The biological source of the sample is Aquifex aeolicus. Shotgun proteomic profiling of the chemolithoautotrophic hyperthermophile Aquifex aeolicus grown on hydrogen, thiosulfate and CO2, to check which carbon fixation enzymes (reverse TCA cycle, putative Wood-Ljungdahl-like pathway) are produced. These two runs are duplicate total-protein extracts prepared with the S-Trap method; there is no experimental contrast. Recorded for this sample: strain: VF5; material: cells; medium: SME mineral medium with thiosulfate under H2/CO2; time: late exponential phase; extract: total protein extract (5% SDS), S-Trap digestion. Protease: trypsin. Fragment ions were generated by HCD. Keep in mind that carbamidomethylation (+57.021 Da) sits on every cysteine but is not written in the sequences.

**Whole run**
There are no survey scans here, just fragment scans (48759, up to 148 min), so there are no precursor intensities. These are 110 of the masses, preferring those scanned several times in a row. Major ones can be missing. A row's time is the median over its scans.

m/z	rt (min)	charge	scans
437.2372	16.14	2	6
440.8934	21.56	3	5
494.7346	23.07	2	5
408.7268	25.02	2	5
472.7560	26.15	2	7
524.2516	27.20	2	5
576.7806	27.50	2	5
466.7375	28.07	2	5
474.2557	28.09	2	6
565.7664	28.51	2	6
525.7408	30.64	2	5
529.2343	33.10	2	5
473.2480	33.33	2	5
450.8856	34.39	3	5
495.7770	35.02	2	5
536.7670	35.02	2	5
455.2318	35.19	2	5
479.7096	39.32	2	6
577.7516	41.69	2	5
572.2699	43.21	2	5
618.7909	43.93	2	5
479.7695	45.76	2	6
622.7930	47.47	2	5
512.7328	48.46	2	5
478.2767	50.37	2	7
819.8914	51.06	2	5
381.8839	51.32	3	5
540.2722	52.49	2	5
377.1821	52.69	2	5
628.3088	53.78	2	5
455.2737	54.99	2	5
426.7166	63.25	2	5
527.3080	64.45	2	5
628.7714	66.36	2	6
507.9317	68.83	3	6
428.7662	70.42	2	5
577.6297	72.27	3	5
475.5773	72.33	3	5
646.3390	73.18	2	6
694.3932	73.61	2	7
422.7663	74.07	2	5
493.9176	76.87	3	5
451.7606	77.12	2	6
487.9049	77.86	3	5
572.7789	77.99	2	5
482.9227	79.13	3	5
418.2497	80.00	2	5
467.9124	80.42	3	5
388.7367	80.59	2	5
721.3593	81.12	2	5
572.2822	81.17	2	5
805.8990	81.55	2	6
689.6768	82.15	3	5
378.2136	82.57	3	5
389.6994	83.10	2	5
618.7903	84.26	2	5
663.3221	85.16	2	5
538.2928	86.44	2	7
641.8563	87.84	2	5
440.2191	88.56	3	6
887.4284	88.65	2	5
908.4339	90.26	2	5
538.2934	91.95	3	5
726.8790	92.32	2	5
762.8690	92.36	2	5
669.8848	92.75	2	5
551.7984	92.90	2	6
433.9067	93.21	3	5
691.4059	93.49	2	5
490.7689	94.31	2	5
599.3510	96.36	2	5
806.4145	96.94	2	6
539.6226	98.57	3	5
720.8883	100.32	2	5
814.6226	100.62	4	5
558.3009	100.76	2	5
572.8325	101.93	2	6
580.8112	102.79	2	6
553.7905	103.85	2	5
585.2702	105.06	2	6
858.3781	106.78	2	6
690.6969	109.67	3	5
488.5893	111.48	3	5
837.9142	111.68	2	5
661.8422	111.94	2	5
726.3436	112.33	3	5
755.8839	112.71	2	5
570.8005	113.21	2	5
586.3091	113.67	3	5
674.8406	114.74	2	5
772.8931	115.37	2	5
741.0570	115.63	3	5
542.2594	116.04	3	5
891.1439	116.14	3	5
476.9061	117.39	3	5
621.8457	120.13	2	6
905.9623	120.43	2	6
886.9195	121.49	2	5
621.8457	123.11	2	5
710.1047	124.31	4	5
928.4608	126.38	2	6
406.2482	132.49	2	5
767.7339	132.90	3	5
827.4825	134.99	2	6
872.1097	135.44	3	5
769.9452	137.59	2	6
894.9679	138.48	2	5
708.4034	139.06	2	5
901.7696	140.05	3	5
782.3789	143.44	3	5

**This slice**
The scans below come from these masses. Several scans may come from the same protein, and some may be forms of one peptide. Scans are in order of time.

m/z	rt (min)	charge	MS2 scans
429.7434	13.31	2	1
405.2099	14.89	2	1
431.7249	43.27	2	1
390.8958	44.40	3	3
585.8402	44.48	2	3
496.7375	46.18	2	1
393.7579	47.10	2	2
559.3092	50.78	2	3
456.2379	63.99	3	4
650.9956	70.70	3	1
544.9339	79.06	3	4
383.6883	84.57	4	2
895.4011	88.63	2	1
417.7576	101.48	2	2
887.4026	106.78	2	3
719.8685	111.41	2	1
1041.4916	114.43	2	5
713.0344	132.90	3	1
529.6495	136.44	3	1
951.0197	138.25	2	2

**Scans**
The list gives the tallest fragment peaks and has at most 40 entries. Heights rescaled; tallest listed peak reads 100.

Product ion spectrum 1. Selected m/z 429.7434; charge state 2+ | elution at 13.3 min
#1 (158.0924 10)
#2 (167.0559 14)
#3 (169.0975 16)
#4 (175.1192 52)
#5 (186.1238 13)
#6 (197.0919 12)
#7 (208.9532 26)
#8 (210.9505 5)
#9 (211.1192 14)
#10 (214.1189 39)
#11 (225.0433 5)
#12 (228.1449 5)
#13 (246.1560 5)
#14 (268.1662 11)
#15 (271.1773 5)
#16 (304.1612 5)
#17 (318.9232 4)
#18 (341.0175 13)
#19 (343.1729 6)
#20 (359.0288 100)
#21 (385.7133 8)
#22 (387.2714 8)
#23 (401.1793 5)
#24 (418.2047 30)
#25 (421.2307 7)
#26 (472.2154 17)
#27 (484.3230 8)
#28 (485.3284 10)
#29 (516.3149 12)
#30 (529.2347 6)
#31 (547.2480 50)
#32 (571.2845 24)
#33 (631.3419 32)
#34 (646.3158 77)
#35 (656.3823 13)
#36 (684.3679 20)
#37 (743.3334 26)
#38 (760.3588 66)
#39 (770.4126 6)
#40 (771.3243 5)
Putative peptide: ARDEVLR, probability 0.99
Protein: Acetolactate synthase small subunit (ilvH, O67703)
Labelled peaks:
m/z 158.0924: y1-NH3
m/z 175.1192: y1
m/z 211.1192: b2-NH3
m/z 228.1449: b2
m/z 271.1773: y2-NH3
m/z 343.1729: b3
m/z 385.7133: y6-NH3 2+
m/z 387.2714: y3
m/z 401.1793: int RDE
m/z 421.2307: parent-NH3 2+
m/z 472.2154: b4
m/z 516.3149: y4
m/z 571.2845: b5
m/z 631.3419: y5
m/z 684.3679: b6
m/z 770.4126: y6-NH3
Another precursor seems to contribute: VNVENER [z=2] - b2 214.1189, y2 304.1612, y3 418.2047, y4 547.2480, y5 646.3158, y6 760.3588

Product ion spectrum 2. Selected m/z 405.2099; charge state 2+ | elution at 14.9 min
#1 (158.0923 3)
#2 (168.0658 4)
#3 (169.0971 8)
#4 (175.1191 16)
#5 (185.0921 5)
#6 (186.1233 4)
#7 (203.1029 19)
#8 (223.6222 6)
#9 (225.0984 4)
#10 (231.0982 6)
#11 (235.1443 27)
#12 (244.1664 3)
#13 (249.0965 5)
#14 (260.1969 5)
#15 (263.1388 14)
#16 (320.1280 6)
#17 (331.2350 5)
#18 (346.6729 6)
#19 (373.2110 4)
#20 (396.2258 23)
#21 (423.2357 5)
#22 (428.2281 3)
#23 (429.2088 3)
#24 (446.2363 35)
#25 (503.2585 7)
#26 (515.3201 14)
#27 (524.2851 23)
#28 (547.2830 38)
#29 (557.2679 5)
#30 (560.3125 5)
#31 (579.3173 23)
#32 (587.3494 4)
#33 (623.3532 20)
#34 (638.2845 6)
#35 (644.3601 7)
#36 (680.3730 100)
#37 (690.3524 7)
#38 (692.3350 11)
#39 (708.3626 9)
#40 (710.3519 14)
Putative peptide: VYTPSSR, probability 0.98
Protein: Acetolactate synthase small subunit (ilvH, O67703)
Labelled peaks:
m/z 158.0923: y1-NH3
m/z 175.1191: y1
m/z 223.6222: y4 2+
m/z 235.1443: a2
m/z 263.1388: b2
m/z 346.6729: y6-H2O 2+
m/z 428.2281: y4-H2O
m/z 429.2088: y4-NH3
m/z 446.2363: y4
m/z 547.2830: y5
m/z 692.3350: y6-H2O
m/z 710.3519: y6
Another precursor seems to contribute: KGVTTFR [z=2] - b2 186.1233, y3 423.2357, y4 524.2851, y5 623.3532, y6 680.3730

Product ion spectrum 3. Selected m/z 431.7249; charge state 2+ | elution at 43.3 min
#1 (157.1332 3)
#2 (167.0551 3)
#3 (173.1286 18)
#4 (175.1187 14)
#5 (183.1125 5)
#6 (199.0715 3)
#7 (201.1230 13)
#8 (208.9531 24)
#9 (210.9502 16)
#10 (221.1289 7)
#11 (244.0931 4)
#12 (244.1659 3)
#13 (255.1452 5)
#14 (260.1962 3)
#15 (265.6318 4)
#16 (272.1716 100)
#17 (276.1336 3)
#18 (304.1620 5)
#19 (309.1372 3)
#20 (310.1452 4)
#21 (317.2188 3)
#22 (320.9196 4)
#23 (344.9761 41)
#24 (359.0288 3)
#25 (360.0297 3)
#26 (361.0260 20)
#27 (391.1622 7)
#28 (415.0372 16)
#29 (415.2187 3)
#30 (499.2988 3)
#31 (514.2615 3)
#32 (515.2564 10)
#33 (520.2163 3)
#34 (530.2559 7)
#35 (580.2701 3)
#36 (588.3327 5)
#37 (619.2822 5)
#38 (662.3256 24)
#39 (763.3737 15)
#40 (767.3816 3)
Putative peptide: VTFQDPR, probability 0.99
Protein: Thioredoxin domain-containing protein (aq_1669, O67585)
Labelled peaks:
m/z 173.1286: a2
m/z 175.1187: y1
m/z 183.1125: b2-H2O
m/z 201.1230: b2
m/z 244.0931: int QD
m/z 255.1452: y2-NH3
m/z 272.1716: y2
m/z 276.1336: int FQ
m/z 391.1622: int FQD
m/z 515.2564: y4
m/z 662.3256: y5
m/z 763.3737: y6

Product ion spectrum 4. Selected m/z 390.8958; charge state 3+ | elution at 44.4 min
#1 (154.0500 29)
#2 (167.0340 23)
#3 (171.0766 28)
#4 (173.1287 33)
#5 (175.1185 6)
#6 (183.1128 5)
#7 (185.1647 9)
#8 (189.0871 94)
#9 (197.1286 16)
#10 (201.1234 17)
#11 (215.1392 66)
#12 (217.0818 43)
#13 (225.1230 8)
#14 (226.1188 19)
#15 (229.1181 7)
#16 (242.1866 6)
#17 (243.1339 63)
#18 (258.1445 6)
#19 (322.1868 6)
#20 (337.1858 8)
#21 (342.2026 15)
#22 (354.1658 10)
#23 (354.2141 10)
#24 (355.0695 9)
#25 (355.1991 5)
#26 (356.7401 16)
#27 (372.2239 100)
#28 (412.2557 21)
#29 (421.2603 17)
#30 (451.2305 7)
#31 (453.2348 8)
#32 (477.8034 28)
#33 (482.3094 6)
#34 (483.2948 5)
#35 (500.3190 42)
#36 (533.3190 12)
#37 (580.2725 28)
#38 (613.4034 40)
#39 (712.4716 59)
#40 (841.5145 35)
Putative peptide: SELEVIKPQK, probability 0.99
Protein: Acetolactate synthase small subunit (ilvH, O67703)
Labelled peaks:
m/z 189.0871: a2
m/z 201.1234: int EV-CO
m/z 215.1392: int EL-CO
m/z 217.0818: b2
m/z 225.1230: int EL-H2O
m/z 226.1188: int PQ
m/z 229.1181: int EV
m/z 242.1866: int IK
m/z 243.1339: int EL
m/z 258.1445: y2-NH3
m/z 342.2026: int LEV
m/z 354.2141: y3-H2O
m/z 355.1991: y3-NH3
m/z 356.7401: y6 2+
m/z 372.2239: y3
m/z 412.2557: y7-H2O 2+
m/z 421.2603: y7 2+
m/z 477.8034: y8 2+
m/z 482.3094: y4-H2O
m/z 483.2948: y4-NH3
m/z 500.3190: y4
m/z 533.3190: y9-H2O 2+
m/z 613.4034: y5
m/z 712.4716: y6
m/z 841.5145: y7

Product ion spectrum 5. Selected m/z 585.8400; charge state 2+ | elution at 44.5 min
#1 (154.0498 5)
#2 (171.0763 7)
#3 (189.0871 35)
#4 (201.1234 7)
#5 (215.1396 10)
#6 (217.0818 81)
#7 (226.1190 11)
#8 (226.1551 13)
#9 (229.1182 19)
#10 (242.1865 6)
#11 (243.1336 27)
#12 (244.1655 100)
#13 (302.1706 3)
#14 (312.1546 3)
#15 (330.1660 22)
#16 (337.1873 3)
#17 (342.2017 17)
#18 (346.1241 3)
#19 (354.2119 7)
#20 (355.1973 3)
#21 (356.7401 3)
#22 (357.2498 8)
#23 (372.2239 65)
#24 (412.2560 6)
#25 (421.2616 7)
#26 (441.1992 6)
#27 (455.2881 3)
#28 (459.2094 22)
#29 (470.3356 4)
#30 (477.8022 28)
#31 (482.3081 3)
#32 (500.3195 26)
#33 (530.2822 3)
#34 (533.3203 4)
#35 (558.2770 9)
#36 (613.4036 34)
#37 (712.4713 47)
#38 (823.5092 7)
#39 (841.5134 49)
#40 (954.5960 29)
Same neutral mass as scan 4, at another charge and at about the same time. Shared peaks include scan 4's y3, y4, y5, y6, y6 2+, y7, y7 2+ and y8 2+.
Putative peptide: SELEVIKPQK, probability 0.98
Protein: Acetolactate synthase small subunit (ilvH, O67703)
Labelled peaks:
m/z 189.0871: a2
m/z 201.1234: int EV-CO
m/z 215.1396: int EL-CO
m/z 217.0818: b2
m/z 226.1190: int PQ
m/z 226.1551: int KP
m/z 229.1182: int EV
m/z 242.1865: int IK
m/z 243.1336: int EL
m/z 302.1706: a3
m/z 312.1546: b3-H2O
m/z 330.1660: b3
m/z 342.2017: int LEV
m/z 354.2119: y3-H2O
m/z 355.1973: y3-NH3
m/z 356.7401: y6 2+
m/z 372.2239: y3
m/z 412.2560: y7-H2O 2+
m/z 421.2616: y7 2+
m/z 441.1992: b4-H2O
m/z 455.2881: int LEVI
m/z 459.2094: b4
m/z 477.8022: y8 2+
m/z 482.3081: y4-H2O
m/z 500.3195: y4
m/z 530.2822: a5
m/z 533.3203: y9-H2O 2+
m/z 558.2770: b5
m/z 613.4036: y5
m/z 712.4713: y6
m/z 823.5092: y7-H2O
m/z 841.5134: y7
m/z 954.5960: y8

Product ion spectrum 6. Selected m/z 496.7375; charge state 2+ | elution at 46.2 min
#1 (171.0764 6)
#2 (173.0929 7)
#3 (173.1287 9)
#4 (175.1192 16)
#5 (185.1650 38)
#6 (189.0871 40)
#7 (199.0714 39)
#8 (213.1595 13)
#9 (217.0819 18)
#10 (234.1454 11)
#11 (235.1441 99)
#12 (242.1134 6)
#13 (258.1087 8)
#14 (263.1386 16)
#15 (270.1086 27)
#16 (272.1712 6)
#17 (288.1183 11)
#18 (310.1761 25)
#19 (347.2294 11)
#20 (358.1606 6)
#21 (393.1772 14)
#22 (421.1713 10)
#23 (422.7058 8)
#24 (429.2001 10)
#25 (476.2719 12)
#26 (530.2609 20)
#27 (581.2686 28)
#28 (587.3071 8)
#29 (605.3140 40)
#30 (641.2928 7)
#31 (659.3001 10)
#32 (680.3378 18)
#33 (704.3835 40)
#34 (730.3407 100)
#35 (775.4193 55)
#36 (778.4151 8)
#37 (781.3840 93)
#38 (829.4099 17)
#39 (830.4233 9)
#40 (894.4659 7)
Putative peptide: YVAEGYYK, probability 0.99
Protein: Thioredoxin domain-containing protein (aq_1669, O67585)
Labelled peaks:
m/z 235.1441: a2
m/z 258.1087: int AEG
m/z 263.1386: b2
m/z 310.1761: y2
m/z 421.1713: int AEGY
m/z 530.2609: y4
m/z 641.2928: y5-H2O
m/z 659.3001: y5
m/z 730.3407: y6
m/z 829.4099: y7
Another precursor seems to contribute: DTAVEELSK [z=2] - b2 217.0819, y2 234.1454, b3 288.1183, y3 347.2294, y4 476.2719, y5 605.3140, y6 704.3835, y7 775.4193

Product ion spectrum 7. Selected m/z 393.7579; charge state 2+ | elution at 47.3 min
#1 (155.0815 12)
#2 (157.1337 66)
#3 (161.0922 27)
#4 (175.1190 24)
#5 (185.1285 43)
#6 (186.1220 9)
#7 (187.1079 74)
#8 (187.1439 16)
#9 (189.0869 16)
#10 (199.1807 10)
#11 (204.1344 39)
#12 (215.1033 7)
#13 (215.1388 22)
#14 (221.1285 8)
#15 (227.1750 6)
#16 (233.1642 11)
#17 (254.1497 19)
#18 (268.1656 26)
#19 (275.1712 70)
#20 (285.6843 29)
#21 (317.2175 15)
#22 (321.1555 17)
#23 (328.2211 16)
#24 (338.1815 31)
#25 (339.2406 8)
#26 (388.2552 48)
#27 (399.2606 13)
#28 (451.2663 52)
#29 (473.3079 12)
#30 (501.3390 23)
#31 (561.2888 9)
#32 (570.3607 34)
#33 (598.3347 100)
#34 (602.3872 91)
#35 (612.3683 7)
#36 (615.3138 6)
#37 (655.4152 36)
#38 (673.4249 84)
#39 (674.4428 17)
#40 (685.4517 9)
Putative peptide: IATLIAGK, probability 0.99
Protein: Acetolactate synthase small subunit (ilvH, O67703)
Labelled peaks:
m/z 157.1337: a2
m/z 185.1285: b2
m/z 186.1220: y2-H2O
m/z 187.1079: y2-NH3
m/z 187.1439: int TL-CO
m/z 199.1807: int LI-CO
m/z 204.1344: y2
m/z 215.1388: int TL
m/z 227.1750: int LI
m/z 268.1656: b3-H2O
m/z 275.1712: y3
m/z 328.2211: int TLI
m/z 388.2552: y4
m/z 399.2606: b4
m/z 501.3390: y5
m/z 602.3872: y6
m/z 655.4152: y7-H2O
m/z 673.4249: y7

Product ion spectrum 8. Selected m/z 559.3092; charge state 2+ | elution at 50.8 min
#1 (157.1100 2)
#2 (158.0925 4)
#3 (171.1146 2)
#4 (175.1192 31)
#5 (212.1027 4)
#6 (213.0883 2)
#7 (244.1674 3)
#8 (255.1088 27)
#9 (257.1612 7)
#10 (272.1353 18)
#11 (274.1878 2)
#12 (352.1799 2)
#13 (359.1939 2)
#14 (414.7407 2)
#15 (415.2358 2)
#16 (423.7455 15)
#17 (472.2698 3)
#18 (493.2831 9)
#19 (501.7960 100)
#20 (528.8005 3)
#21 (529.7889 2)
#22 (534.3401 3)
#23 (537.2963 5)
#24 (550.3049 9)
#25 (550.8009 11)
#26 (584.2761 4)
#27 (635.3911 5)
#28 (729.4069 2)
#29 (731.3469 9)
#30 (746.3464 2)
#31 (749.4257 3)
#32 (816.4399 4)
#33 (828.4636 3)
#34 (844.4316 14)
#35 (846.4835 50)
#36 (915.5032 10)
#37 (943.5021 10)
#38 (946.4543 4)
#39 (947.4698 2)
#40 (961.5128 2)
Putative peptide: none found

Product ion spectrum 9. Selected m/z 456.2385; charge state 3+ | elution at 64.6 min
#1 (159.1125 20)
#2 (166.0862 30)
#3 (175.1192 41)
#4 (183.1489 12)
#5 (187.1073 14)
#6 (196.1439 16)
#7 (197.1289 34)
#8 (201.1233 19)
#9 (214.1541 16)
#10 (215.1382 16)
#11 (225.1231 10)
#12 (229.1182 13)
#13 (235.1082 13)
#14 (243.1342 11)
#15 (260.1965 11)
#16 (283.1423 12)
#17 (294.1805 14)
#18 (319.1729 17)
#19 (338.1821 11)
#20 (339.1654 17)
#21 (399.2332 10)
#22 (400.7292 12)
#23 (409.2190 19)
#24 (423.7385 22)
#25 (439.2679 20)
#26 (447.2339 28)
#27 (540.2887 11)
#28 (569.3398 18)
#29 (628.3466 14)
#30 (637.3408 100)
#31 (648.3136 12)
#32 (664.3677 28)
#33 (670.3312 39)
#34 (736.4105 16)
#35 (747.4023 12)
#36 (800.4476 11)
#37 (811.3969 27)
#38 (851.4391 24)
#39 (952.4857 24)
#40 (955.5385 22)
Putative peptide: VSDLTDVPHVER, probability 0.99
Protein: Acetolactate synthase small subunit (ilvH, O67703)
Labelled peaks:
m/z 159.1125: a2
m/z 175.1192: y1
m/z 187.1073: b2
m/z 319.1729: y5 2+
m/z 540.2887: y4
m/z 637.3408: y5
m/z 736.4105: y6
m/z 851.4391: y7
m/z 952.4857: y8

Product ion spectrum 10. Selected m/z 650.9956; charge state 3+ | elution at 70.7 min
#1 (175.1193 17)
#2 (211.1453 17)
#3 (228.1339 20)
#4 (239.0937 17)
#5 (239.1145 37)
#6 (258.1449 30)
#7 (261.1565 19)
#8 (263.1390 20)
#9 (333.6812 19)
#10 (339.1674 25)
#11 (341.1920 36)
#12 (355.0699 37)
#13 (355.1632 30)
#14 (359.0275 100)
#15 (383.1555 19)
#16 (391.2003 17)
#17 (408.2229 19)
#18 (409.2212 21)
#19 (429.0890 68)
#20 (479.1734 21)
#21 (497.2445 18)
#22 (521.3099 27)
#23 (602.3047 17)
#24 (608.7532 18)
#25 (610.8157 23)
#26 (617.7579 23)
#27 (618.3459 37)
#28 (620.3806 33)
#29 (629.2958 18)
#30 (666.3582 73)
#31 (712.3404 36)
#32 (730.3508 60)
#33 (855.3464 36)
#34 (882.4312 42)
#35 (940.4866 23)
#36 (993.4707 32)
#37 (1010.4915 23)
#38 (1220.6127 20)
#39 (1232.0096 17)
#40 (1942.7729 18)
Putative peptide: no peptide assigned

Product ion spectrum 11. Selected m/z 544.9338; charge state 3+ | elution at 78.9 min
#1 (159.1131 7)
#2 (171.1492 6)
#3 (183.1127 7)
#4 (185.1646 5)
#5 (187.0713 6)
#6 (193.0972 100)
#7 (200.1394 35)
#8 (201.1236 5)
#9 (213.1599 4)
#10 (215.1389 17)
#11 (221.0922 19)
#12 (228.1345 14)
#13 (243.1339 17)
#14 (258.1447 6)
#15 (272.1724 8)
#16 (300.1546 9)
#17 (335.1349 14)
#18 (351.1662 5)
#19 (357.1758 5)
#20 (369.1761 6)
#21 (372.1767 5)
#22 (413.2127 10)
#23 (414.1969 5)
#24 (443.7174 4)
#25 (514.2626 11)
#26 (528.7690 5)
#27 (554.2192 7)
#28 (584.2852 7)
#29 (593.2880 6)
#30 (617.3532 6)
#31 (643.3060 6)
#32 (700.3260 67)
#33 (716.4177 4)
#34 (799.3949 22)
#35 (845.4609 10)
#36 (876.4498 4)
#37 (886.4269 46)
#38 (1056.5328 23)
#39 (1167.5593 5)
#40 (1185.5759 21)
Putative peptide: GYNIEGLSVGETHEK, probability 0.99
Protein: Acetolactate synthase small subunit (ilvH, O67703)
Labelled peaks:
m/z 183.1127: int LS-H2O
m/z 187.0713: int EG
m/z 193.0972: a2
m/z 200.1394: int NI-CO
m/z 201.1236: int LS
m/z 215.1389: int IE-CO
m/z 221.0922: b2
m/z 228.1345: int NI
m/z 243.1339: int IE
m/z 258.1447: y2-H2O
m/z 300.1546: int IEG
m/z 335.1349: b3
m/z 357.1758: int NIE
m/z 413.2127: y3
m/z 414.1969: int NIEG
m/z 443.7174: y8 2+
m/z 514.2626: y4
m/z 528.7690: y10 2+
m/z 584.2852: y11-H2O 2+
m/z 593.2880: y11 2+
m/z 643.3060: y5
m/z 700.3260: y6
m/z 799.3949: y7
m/z 886.4269: y8
m/z 1056.5328: y10
m/z 1167.5593: y11-H2O
m/z 1185.5759: y11

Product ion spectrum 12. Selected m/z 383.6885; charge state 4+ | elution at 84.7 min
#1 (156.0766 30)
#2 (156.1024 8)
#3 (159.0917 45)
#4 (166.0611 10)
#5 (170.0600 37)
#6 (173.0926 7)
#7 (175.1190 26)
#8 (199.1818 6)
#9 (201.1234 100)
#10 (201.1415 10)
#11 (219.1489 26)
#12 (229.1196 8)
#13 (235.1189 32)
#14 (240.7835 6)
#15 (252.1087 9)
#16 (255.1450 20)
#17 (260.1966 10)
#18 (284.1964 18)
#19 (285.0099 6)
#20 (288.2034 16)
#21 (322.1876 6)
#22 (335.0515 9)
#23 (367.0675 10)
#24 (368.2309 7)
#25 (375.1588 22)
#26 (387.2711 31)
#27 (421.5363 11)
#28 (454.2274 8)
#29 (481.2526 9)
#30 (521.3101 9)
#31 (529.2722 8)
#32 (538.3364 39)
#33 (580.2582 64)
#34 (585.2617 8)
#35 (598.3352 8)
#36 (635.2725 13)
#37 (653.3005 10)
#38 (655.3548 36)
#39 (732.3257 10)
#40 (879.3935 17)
Putative peptide: ATPHFVFFDHEGK, probability 0.75
Protein: Thioredoxin domain-containing protein (aq_1669, O67585), if the peptide is right
Labelled peaks:
m/z 173.0926: b2
m/z 421.5363: y10 3+
m/z 585.2617: y5
m/z 732.3257: y6
m/z 879.3935: y7

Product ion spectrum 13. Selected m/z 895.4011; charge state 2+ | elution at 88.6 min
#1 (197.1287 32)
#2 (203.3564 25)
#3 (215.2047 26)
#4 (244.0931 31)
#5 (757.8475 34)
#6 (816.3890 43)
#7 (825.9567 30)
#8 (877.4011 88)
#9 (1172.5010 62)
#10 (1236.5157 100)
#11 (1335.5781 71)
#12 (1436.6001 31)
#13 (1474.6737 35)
Putative peptide: GSNPVVYFDGTEM(ox)TEK, probability 0.60
Protein: Thioredoxin domain-containing protein (aq_1669, O67585), if the peptide is right
Labelled peaks:
m/z 757.8475: y13-NH3 2+
m/z 1236.5157: y10
m/z 1335.5781: y11

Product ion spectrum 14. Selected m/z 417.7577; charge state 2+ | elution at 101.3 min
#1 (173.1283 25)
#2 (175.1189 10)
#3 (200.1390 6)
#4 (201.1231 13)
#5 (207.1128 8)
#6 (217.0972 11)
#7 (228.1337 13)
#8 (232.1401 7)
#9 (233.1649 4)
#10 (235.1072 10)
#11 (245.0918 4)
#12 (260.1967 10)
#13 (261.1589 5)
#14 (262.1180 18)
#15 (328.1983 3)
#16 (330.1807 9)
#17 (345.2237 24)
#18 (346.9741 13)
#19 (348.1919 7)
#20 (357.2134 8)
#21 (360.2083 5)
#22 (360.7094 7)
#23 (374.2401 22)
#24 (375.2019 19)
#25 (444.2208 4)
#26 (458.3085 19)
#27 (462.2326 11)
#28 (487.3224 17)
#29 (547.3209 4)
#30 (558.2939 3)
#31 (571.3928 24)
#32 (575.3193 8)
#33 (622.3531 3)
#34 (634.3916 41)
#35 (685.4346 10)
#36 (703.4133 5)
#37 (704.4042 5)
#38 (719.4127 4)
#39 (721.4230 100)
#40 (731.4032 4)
Putative peptide: ISFLNLK, probability 0.99
Protein: Thioredoxin domain-containing protein (aq_1669, O67585)
Labelled peaks:
m/z 173.1283: a2
m/z 200.1390: int LN-CO
m/z 201.1231: b2
m/z 207.1128: int SF-CO
m/z 217.0972: int SF-H2O
m/z 228.1337: int LN
m/z 233.1649: int FL-CO
m/z 235.1072: int SF
m/z 260.1967: y2
m/z 261.1589: int FL
m/z 330.1807: b3-H2O
m/z 348.1919: b3
m/z 357.2134: y3-NH3
m/z 374.2401: y3
m/z 462.2326: int SFLN
m/z 487.3224: y4
m/z 547.3209: a5
m/z 558.2939: b5-NH3
m/z 575.3193: b5
m/z 634.3916: y5
m/z 703.4133: y6-H2O
m/z 704.4042: y6-NH3
m/z 721.4230: y6
Another precursor seems to contribute: FNLLIGR [z=2] - y1 175.1189, y2 232.1401, b2 262.1180, y3 345.2237, b3 375.2019, y4 458.3085, y5 571.3928, y6 685.4346

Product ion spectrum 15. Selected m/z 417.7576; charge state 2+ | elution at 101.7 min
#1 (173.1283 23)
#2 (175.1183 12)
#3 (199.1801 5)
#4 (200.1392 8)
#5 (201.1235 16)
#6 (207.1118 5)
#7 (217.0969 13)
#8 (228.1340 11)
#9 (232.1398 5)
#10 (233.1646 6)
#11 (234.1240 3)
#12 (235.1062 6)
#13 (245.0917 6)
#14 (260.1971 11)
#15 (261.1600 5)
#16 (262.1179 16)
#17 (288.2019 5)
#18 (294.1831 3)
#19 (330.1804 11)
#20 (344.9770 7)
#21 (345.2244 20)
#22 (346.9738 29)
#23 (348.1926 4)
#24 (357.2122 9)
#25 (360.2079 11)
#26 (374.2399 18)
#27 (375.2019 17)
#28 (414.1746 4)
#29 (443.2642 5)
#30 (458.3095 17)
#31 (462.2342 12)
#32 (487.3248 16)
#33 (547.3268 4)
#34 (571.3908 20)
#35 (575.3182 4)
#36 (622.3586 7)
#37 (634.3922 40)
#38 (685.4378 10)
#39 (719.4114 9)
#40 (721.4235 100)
Same precursor as scan 14 and at about the same time. Shared peaks include that scan's b2, b3, b5, y2, y3, y4, y5 and y6.
Putative peptide: ISFLNLK, probability 0.99
Protein: Thioredoxin domain-containing protein (aq_1669, O67585)
Labelled peaks:
m/z 173.1283: a2
m/z 200.1392: int LN-CO
m/z 201.1235: b2
m/z 207.1118: int SF-CO
m/z 217.0969: int SF-H2O
m/z 228.1340: int LN
m/z 233.1646: int FL-CO
m/z 235.1062: int SF
m/z 260.1971: y2
m/z 261.1600: int FL
m/z 330.1804: b3-H2O
m/z 348.1926: b3
m/z 357.2122: y3-NH3
m/z 374.2399: y3
m/z 443.2642: b4-H2O
m/z 462.2342: int SFLN
m/z 487.3248: y4
m/z 547.3268: a5
m/z 575.3182: b5
m/z 634.3922: y5
m/z 721.4235: y6
Another precursor seems to contribute: FNLLIGR [z=2] - y1 175.1183, y2 232.1398, b2 262.1179, y3 345.2244, b3 375.2019, y4 458.3095, y5 571.3908, y6 685.4378

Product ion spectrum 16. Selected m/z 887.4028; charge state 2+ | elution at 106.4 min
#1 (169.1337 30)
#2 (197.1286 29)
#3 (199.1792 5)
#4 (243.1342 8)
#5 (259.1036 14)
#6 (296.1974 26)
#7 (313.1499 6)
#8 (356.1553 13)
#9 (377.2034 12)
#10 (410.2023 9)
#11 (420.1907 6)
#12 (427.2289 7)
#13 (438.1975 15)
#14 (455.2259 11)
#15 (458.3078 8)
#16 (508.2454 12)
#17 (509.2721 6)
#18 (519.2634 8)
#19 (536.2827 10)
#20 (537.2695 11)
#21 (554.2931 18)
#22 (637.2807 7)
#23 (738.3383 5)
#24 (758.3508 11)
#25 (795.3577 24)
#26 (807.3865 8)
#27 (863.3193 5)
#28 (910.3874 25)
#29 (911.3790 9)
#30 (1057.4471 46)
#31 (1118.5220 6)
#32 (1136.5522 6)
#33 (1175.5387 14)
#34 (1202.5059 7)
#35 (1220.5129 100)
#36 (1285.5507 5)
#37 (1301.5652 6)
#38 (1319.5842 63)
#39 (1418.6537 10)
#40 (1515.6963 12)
Putative peptide: GSNPVVYFDGTEMTEK, probability 0.99
Protein: Thioredoxin domain-containing protein (aq_1669, O67585)
Labelled peaks:
m/z 169.1337: int PV-CO
m/z 197.1286: int PV
m/z 259.1036: b3
m/z 296.1974: int PVV
m/z 356.1553: b4
m/z 377.2034: y3
m/z 427.2289: a5
m/z 438.1975: b5-NH3
m/z 455.2259: b5
m/z 508.2454: y4
m/z 509.2721: int VVYF
m/z 536.2827: b6-H2O
m/z 537.2695: b6-NH3
m/z 554.2931: b6
m/z 637.2807: y5
m/z 738.3383: y6
m/z 758.3508: y13 2+
m/z 795.3577: y7
m/z 910.3874: y8
m/z 1057.4471: y9
m/z 1202.5059: y10-H2O
m/z 1220.5129: y10
m/z 1301.5652: y11-H2O
m/z 1319.5842: y11
m/z 1418.6537: y12
m/z 1515.6963: y13

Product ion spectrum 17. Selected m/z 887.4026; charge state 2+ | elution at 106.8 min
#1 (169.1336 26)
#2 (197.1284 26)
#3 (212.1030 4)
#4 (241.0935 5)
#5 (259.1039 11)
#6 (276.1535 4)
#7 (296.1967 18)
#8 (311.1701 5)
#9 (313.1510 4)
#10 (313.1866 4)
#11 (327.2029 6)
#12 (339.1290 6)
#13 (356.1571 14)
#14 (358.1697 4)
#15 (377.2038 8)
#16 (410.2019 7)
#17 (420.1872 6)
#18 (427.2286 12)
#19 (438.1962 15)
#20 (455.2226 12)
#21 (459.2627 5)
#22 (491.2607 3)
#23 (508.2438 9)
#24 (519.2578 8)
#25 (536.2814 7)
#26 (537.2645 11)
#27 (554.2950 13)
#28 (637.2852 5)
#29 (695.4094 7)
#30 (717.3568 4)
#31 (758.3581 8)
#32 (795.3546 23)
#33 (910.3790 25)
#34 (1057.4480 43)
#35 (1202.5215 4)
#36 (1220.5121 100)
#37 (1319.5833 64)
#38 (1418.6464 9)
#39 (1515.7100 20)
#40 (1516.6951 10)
Same precursor as scan 16 and at about the same time. Recurring here: that scan's y7, y8, y9, y10, y11, y12, y13 and y13 2+.
Putative peptide: GSNPVVYFDGTEMTEK, probability 0.99
Protein: Thioredoxin domain-containing protein (aq_1669, O67585)
Labelled peaks:
m/z 169.1336: int PV-CO
m/z 197.1284: int PV
m/z 212.1030: int NP
m/z 241.0935: b3-H2O
m/z 259.1039: b3
m/z 276.1535: y2
m/z 296.1967: int PVV
m/z 311.1701: int NPV
m/z 339.1290: b4-NH3
m/z 356.1571: b4
m/z 377.2038: y3
m/z 427.2286: a5
m/z 438.1962: b5-NH3
m/z 455.2226: b5
m/z 459.2627: int PVVY
m/z 508.2438: y4
m/z 536.2814: b6-H2O
m/z 537.2645: b6-NH3
m/z 554.2950: b6
m/z 637.2852: y5
m/z 717.3568: b7
m/z 758.3581: y13 2+
m/z 795.3546: y7
m/z 910.3790: y8
m/z 1057.4480: y9
m/z 1220.5121: y10
m/z 1319.5833: y11
m/z 1418.6464: y12
m/z 1515.7100: y13

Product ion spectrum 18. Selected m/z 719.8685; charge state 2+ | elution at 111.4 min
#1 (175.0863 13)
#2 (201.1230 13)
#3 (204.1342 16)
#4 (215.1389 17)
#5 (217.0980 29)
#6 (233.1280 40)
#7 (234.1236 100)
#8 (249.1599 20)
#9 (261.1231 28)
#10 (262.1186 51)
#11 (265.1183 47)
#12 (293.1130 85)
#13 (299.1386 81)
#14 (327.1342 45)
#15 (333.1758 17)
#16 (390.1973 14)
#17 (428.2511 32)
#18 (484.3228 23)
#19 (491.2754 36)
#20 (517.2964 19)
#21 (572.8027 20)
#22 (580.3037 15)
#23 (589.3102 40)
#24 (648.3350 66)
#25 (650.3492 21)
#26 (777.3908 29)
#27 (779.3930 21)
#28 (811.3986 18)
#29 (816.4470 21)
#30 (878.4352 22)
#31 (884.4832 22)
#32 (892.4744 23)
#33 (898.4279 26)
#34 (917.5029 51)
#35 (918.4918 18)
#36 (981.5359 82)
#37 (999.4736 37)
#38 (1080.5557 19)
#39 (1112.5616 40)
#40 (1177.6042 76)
Putative peptide: EVGYLTNGLPGYR, probability 0.40
Protein: Nitrate reductase narB (narB, O66590), if the peptide is right
Labelled peaks:
m/z 201.1230: a2
m/z 777.3908: b7

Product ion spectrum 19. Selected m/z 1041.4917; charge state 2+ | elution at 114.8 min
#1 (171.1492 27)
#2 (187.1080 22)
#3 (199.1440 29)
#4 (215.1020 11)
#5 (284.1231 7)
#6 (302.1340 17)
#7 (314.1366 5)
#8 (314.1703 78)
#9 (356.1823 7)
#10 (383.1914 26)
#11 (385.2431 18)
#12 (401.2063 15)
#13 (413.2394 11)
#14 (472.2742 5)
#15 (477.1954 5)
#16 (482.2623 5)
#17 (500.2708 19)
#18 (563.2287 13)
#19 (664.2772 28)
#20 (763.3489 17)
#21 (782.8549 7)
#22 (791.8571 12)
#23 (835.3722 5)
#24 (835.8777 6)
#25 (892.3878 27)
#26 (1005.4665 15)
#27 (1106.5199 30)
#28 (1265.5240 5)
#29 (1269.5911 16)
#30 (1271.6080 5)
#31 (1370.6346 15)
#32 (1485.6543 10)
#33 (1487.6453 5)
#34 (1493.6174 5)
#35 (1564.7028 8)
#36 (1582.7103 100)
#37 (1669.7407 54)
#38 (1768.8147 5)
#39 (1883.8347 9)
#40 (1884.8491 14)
Putative peptide: VVDVSPDTYTIEVTGDEDK, probability 0.99
Protein: Acetolactate synthase small subunit (ilvH, O67703)
Labelled peaks:
m/z 171.1492: a2
m/z 187.1080: int VS
m/z 199.1440: b2
m/z 215.1020: int VD
m/z 284.1231: int DVS-H2O
m/z 302.1340: int DVS
m/z 314.1366: int PDT
m/z 314.1703: b3
m/z 385.2431: a4
m/z 413.2394: b4
m/z 472.2742: a5
m/z 477.1954: int PDTY
m/z 482.2623: b5-H2O
m/z 500.2708: b5
m/z 563.2287: y5
m/z 664.2772: y6
m/z 763.3489: y7
m/z 782.8549: y14-H2O 2+
m/z 791.8571: y14 2+
m/z 835.3722: y15 2+
m/z 835.8777: y15 2+ iso1
m/z 892.3878: y8
m/z 1005.4665: y9
m/z 1106.5199: y10
m/z 1269.5911: y11
m/z 1370.6346: y12
m/z 1485.6543: y13
m/z 1564.7028: y14-H2O
m/z 1582.7103: y14
m/z 1669.7407: y15
m/z 1768.8147: y16
m/z 1883.8347: y17
m/z 1884.8491: y17 iso1

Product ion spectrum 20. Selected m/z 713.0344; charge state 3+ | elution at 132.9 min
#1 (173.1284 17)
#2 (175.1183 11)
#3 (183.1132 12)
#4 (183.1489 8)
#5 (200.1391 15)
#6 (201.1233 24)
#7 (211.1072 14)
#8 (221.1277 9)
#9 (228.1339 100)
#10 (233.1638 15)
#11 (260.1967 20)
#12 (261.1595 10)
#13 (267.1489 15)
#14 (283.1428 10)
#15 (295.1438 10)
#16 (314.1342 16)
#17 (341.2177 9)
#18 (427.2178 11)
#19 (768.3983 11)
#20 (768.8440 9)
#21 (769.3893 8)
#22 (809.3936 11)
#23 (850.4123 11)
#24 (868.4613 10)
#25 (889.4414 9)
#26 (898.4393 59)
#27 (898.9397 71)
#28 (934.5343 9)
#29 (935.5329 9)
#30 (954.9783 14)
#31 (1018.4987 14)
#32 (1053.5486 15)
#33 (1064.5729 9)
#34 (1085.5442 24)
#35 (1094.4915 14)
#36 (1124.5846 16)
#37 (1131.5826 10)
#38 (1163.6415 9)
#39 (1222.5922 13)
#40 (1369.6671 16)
Putative peptide: no reliable match

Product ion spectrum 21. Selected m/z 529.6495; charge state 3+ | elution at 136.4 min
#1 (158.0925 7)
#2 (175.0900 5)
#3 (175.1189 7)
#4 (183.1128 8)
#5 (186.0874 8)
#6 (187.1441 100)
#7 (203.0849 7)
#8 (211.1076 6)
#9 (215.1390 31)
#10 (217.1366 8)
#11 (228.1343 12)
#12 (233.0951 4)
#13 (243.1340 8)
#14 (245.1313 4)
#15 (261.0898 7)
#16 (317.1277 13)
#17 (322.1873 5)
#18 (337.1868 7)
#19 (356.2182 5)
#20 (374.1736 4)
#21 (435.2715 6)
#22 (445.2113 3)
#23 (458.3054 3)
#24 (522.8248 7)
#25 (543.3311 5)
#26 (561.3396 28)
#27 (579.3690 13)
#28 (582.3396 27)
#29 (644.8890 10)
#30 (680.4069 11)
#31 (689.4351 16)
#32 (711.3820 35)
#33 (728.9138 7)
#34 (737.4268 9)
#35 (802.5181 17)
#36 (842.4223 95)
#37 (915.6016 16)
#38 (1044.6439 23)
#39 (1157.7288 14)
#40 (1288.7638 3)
Putative peptide: INAMIELLKPFGIK, probability 0.99
Protein: Acetolactate synthase small subunit (ilvH, O67703)
Labelled peaks:
m/z 211.1076: b2-NH3
m/z 228.1343: b2
m/z 317.1277: int NAM
m/z 356.2182: int IEL
m/z 374.1736: int MIE
m/z 445.2113: int AMIE
m/z 458.3054: y8 2+
m/z 522.8248: y9 2+
m/z 561.3396: y5
m/z 579.3690: y10 2+
m/z 644.8890: y11 2+
m/z 680.4069: y12 2+
m/z 689.4351: y6
m/z 728.9138: y13-NH3 2+
m/z 737.4268: y13 2+
m/z 802.5181: y7
m/z 915.6016: y8
m/z 1044.6439: y9
m/z 1157.7288: y10
m/z 1288.7638: y11
Another precursor seems to contribute: TLMEFLFR [z=2] - y1 175.1189, b2 215.1390, y2 322.1873, y3 435.2715, y4 582.3396, y5 711.3820, y6 842.4223

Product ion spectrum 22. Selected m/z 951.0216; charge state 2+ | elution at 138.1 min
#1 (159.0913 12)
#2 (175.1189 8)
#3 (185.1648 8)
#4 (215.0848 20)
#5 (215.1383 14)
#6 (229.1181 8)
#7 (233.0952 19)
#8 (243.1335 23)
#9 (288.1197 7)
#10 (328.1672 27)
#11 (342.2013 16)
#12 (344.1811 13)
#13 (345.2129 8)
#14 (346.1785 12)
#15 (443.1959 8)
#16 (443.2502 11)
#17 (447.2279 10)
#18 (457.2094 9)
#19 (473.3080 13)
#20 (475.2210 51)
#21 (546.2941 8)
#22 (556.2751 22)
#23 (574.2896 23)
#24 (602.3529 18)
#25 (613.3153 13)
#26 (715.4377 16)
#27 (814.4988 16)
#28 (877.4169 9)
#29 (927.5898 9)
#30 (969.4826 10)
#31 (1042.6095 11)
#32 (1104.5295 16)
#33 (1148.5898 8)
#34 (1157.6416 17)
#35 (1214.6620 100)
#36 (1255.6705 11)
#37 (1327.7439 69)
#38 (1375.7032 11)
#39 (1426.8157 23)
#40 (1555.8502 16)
Putative peptide: MTIEVIGDDIVIEQVVK, probability 0.99
Protein: Acetolactate synthase small subunit (ilvH, O67703)
Labelled peaks:
m/z 215.0848: b2-H2O
m/z 215.1383: int TI
m/z 229.1181: int EV
m/z 233.0952: b2
m/z 243.1335: int IE
m/z 328.1672: b3-H2O
m/z 342.2013: int IEV
m/z 344.1811: int TIE
m/z 346.1785: b3
m/z 443.2502: int TIEV
m/z 447.2279: a4
m/z 457.2094: b4-H2O
m/z 473.3080: y4
m/z 475.2210: b4
m/z 546.2941: a5
m/z 556.2751: b5-H2O
m/z 574.2896: b5
m/z 602.3529: y5
m/z 715.4377: y6
m/z 814.4988: y7
m/z 927.5898: y8
m/z 1042.6095: y9
m/z 1157.6416: y10
m/z 1214.6620: y11
m/z 1327.7439: y12
m/z 1426.8157: y13
m/z 1555.8502: y14

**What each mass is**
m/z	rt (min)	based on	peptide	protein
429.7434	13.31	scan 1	ARDEVLR	ilvH
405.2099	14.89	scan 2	VYTPSSR	ilvH
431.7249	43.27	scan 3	VTFQDPR	Thioredoxin domain-containing protein (O67585)
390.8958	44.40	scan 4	SELEVIKPQK	ilvH
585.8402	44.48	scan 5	SELEVIKPQK	ilvH
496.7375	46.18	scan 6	YVAEGYYK	Thioredoxin domain-containing protein (O67585)
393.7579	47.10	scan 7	IATLIAGK	ilvH
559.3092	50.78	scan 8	not assigned	-
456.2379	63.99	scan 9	VSDLTDVPHVER	ilvH
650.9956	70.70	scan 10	not assigned	-
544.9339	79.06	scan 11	GYNIEGLSVGETHEK	ilvH
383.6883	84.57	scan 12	ATPHFVFFDHEGK (uncertain)	Thioredoxin domain-containing protein (O67585), if the peptide is right
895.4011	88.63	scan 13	GSNPVVYFDGTEM(ox)TEK (uncertain)	Thioredoxin domain-containing protein (O67585), if the peptide is right
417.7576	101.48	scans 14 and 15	ISFLNLK	Thioredoxin domain-containing protein (O67585)
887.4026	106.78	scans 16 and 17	GSNPVVYFDGTEMTEK	Thioredoxin domain-containing protein (O67585)
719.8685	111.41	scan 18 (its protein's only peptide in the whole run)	EVGYLTNGLPGYR (only a guess)	narB, if the peptide is right (rests on one peptide)
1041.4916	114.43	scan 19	VVDVSPDTYTIEVTGDEDK	ilvH
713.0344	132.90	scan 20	not assigned	-
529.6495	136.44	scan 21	INAMIELLKPFGIK	ilvH
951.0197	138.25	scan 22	MTIEVIGDDIVIEQVVK	ilvH

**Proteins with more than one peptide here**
- Scans 1, 2, 4, 5, 7, 9, 11, 19, 21 and 22: 9 peptides of Acetolactate synthase small subunit (ilvH, O67703). These scans cover residues 8-17, 44-66, 71-87, 98-109, 116-129 and 138-170 of its 192 residues.
- Scans 3, 6, 14, 15, 16 and 17: 4 peptides of Thioredoxin domain-containing protein (aq_1669, O67585). These scans cover residues 25-31, 62-68, 86-101 and 143-150 of its 164 residues. Scans 12 and 13 may belong here too.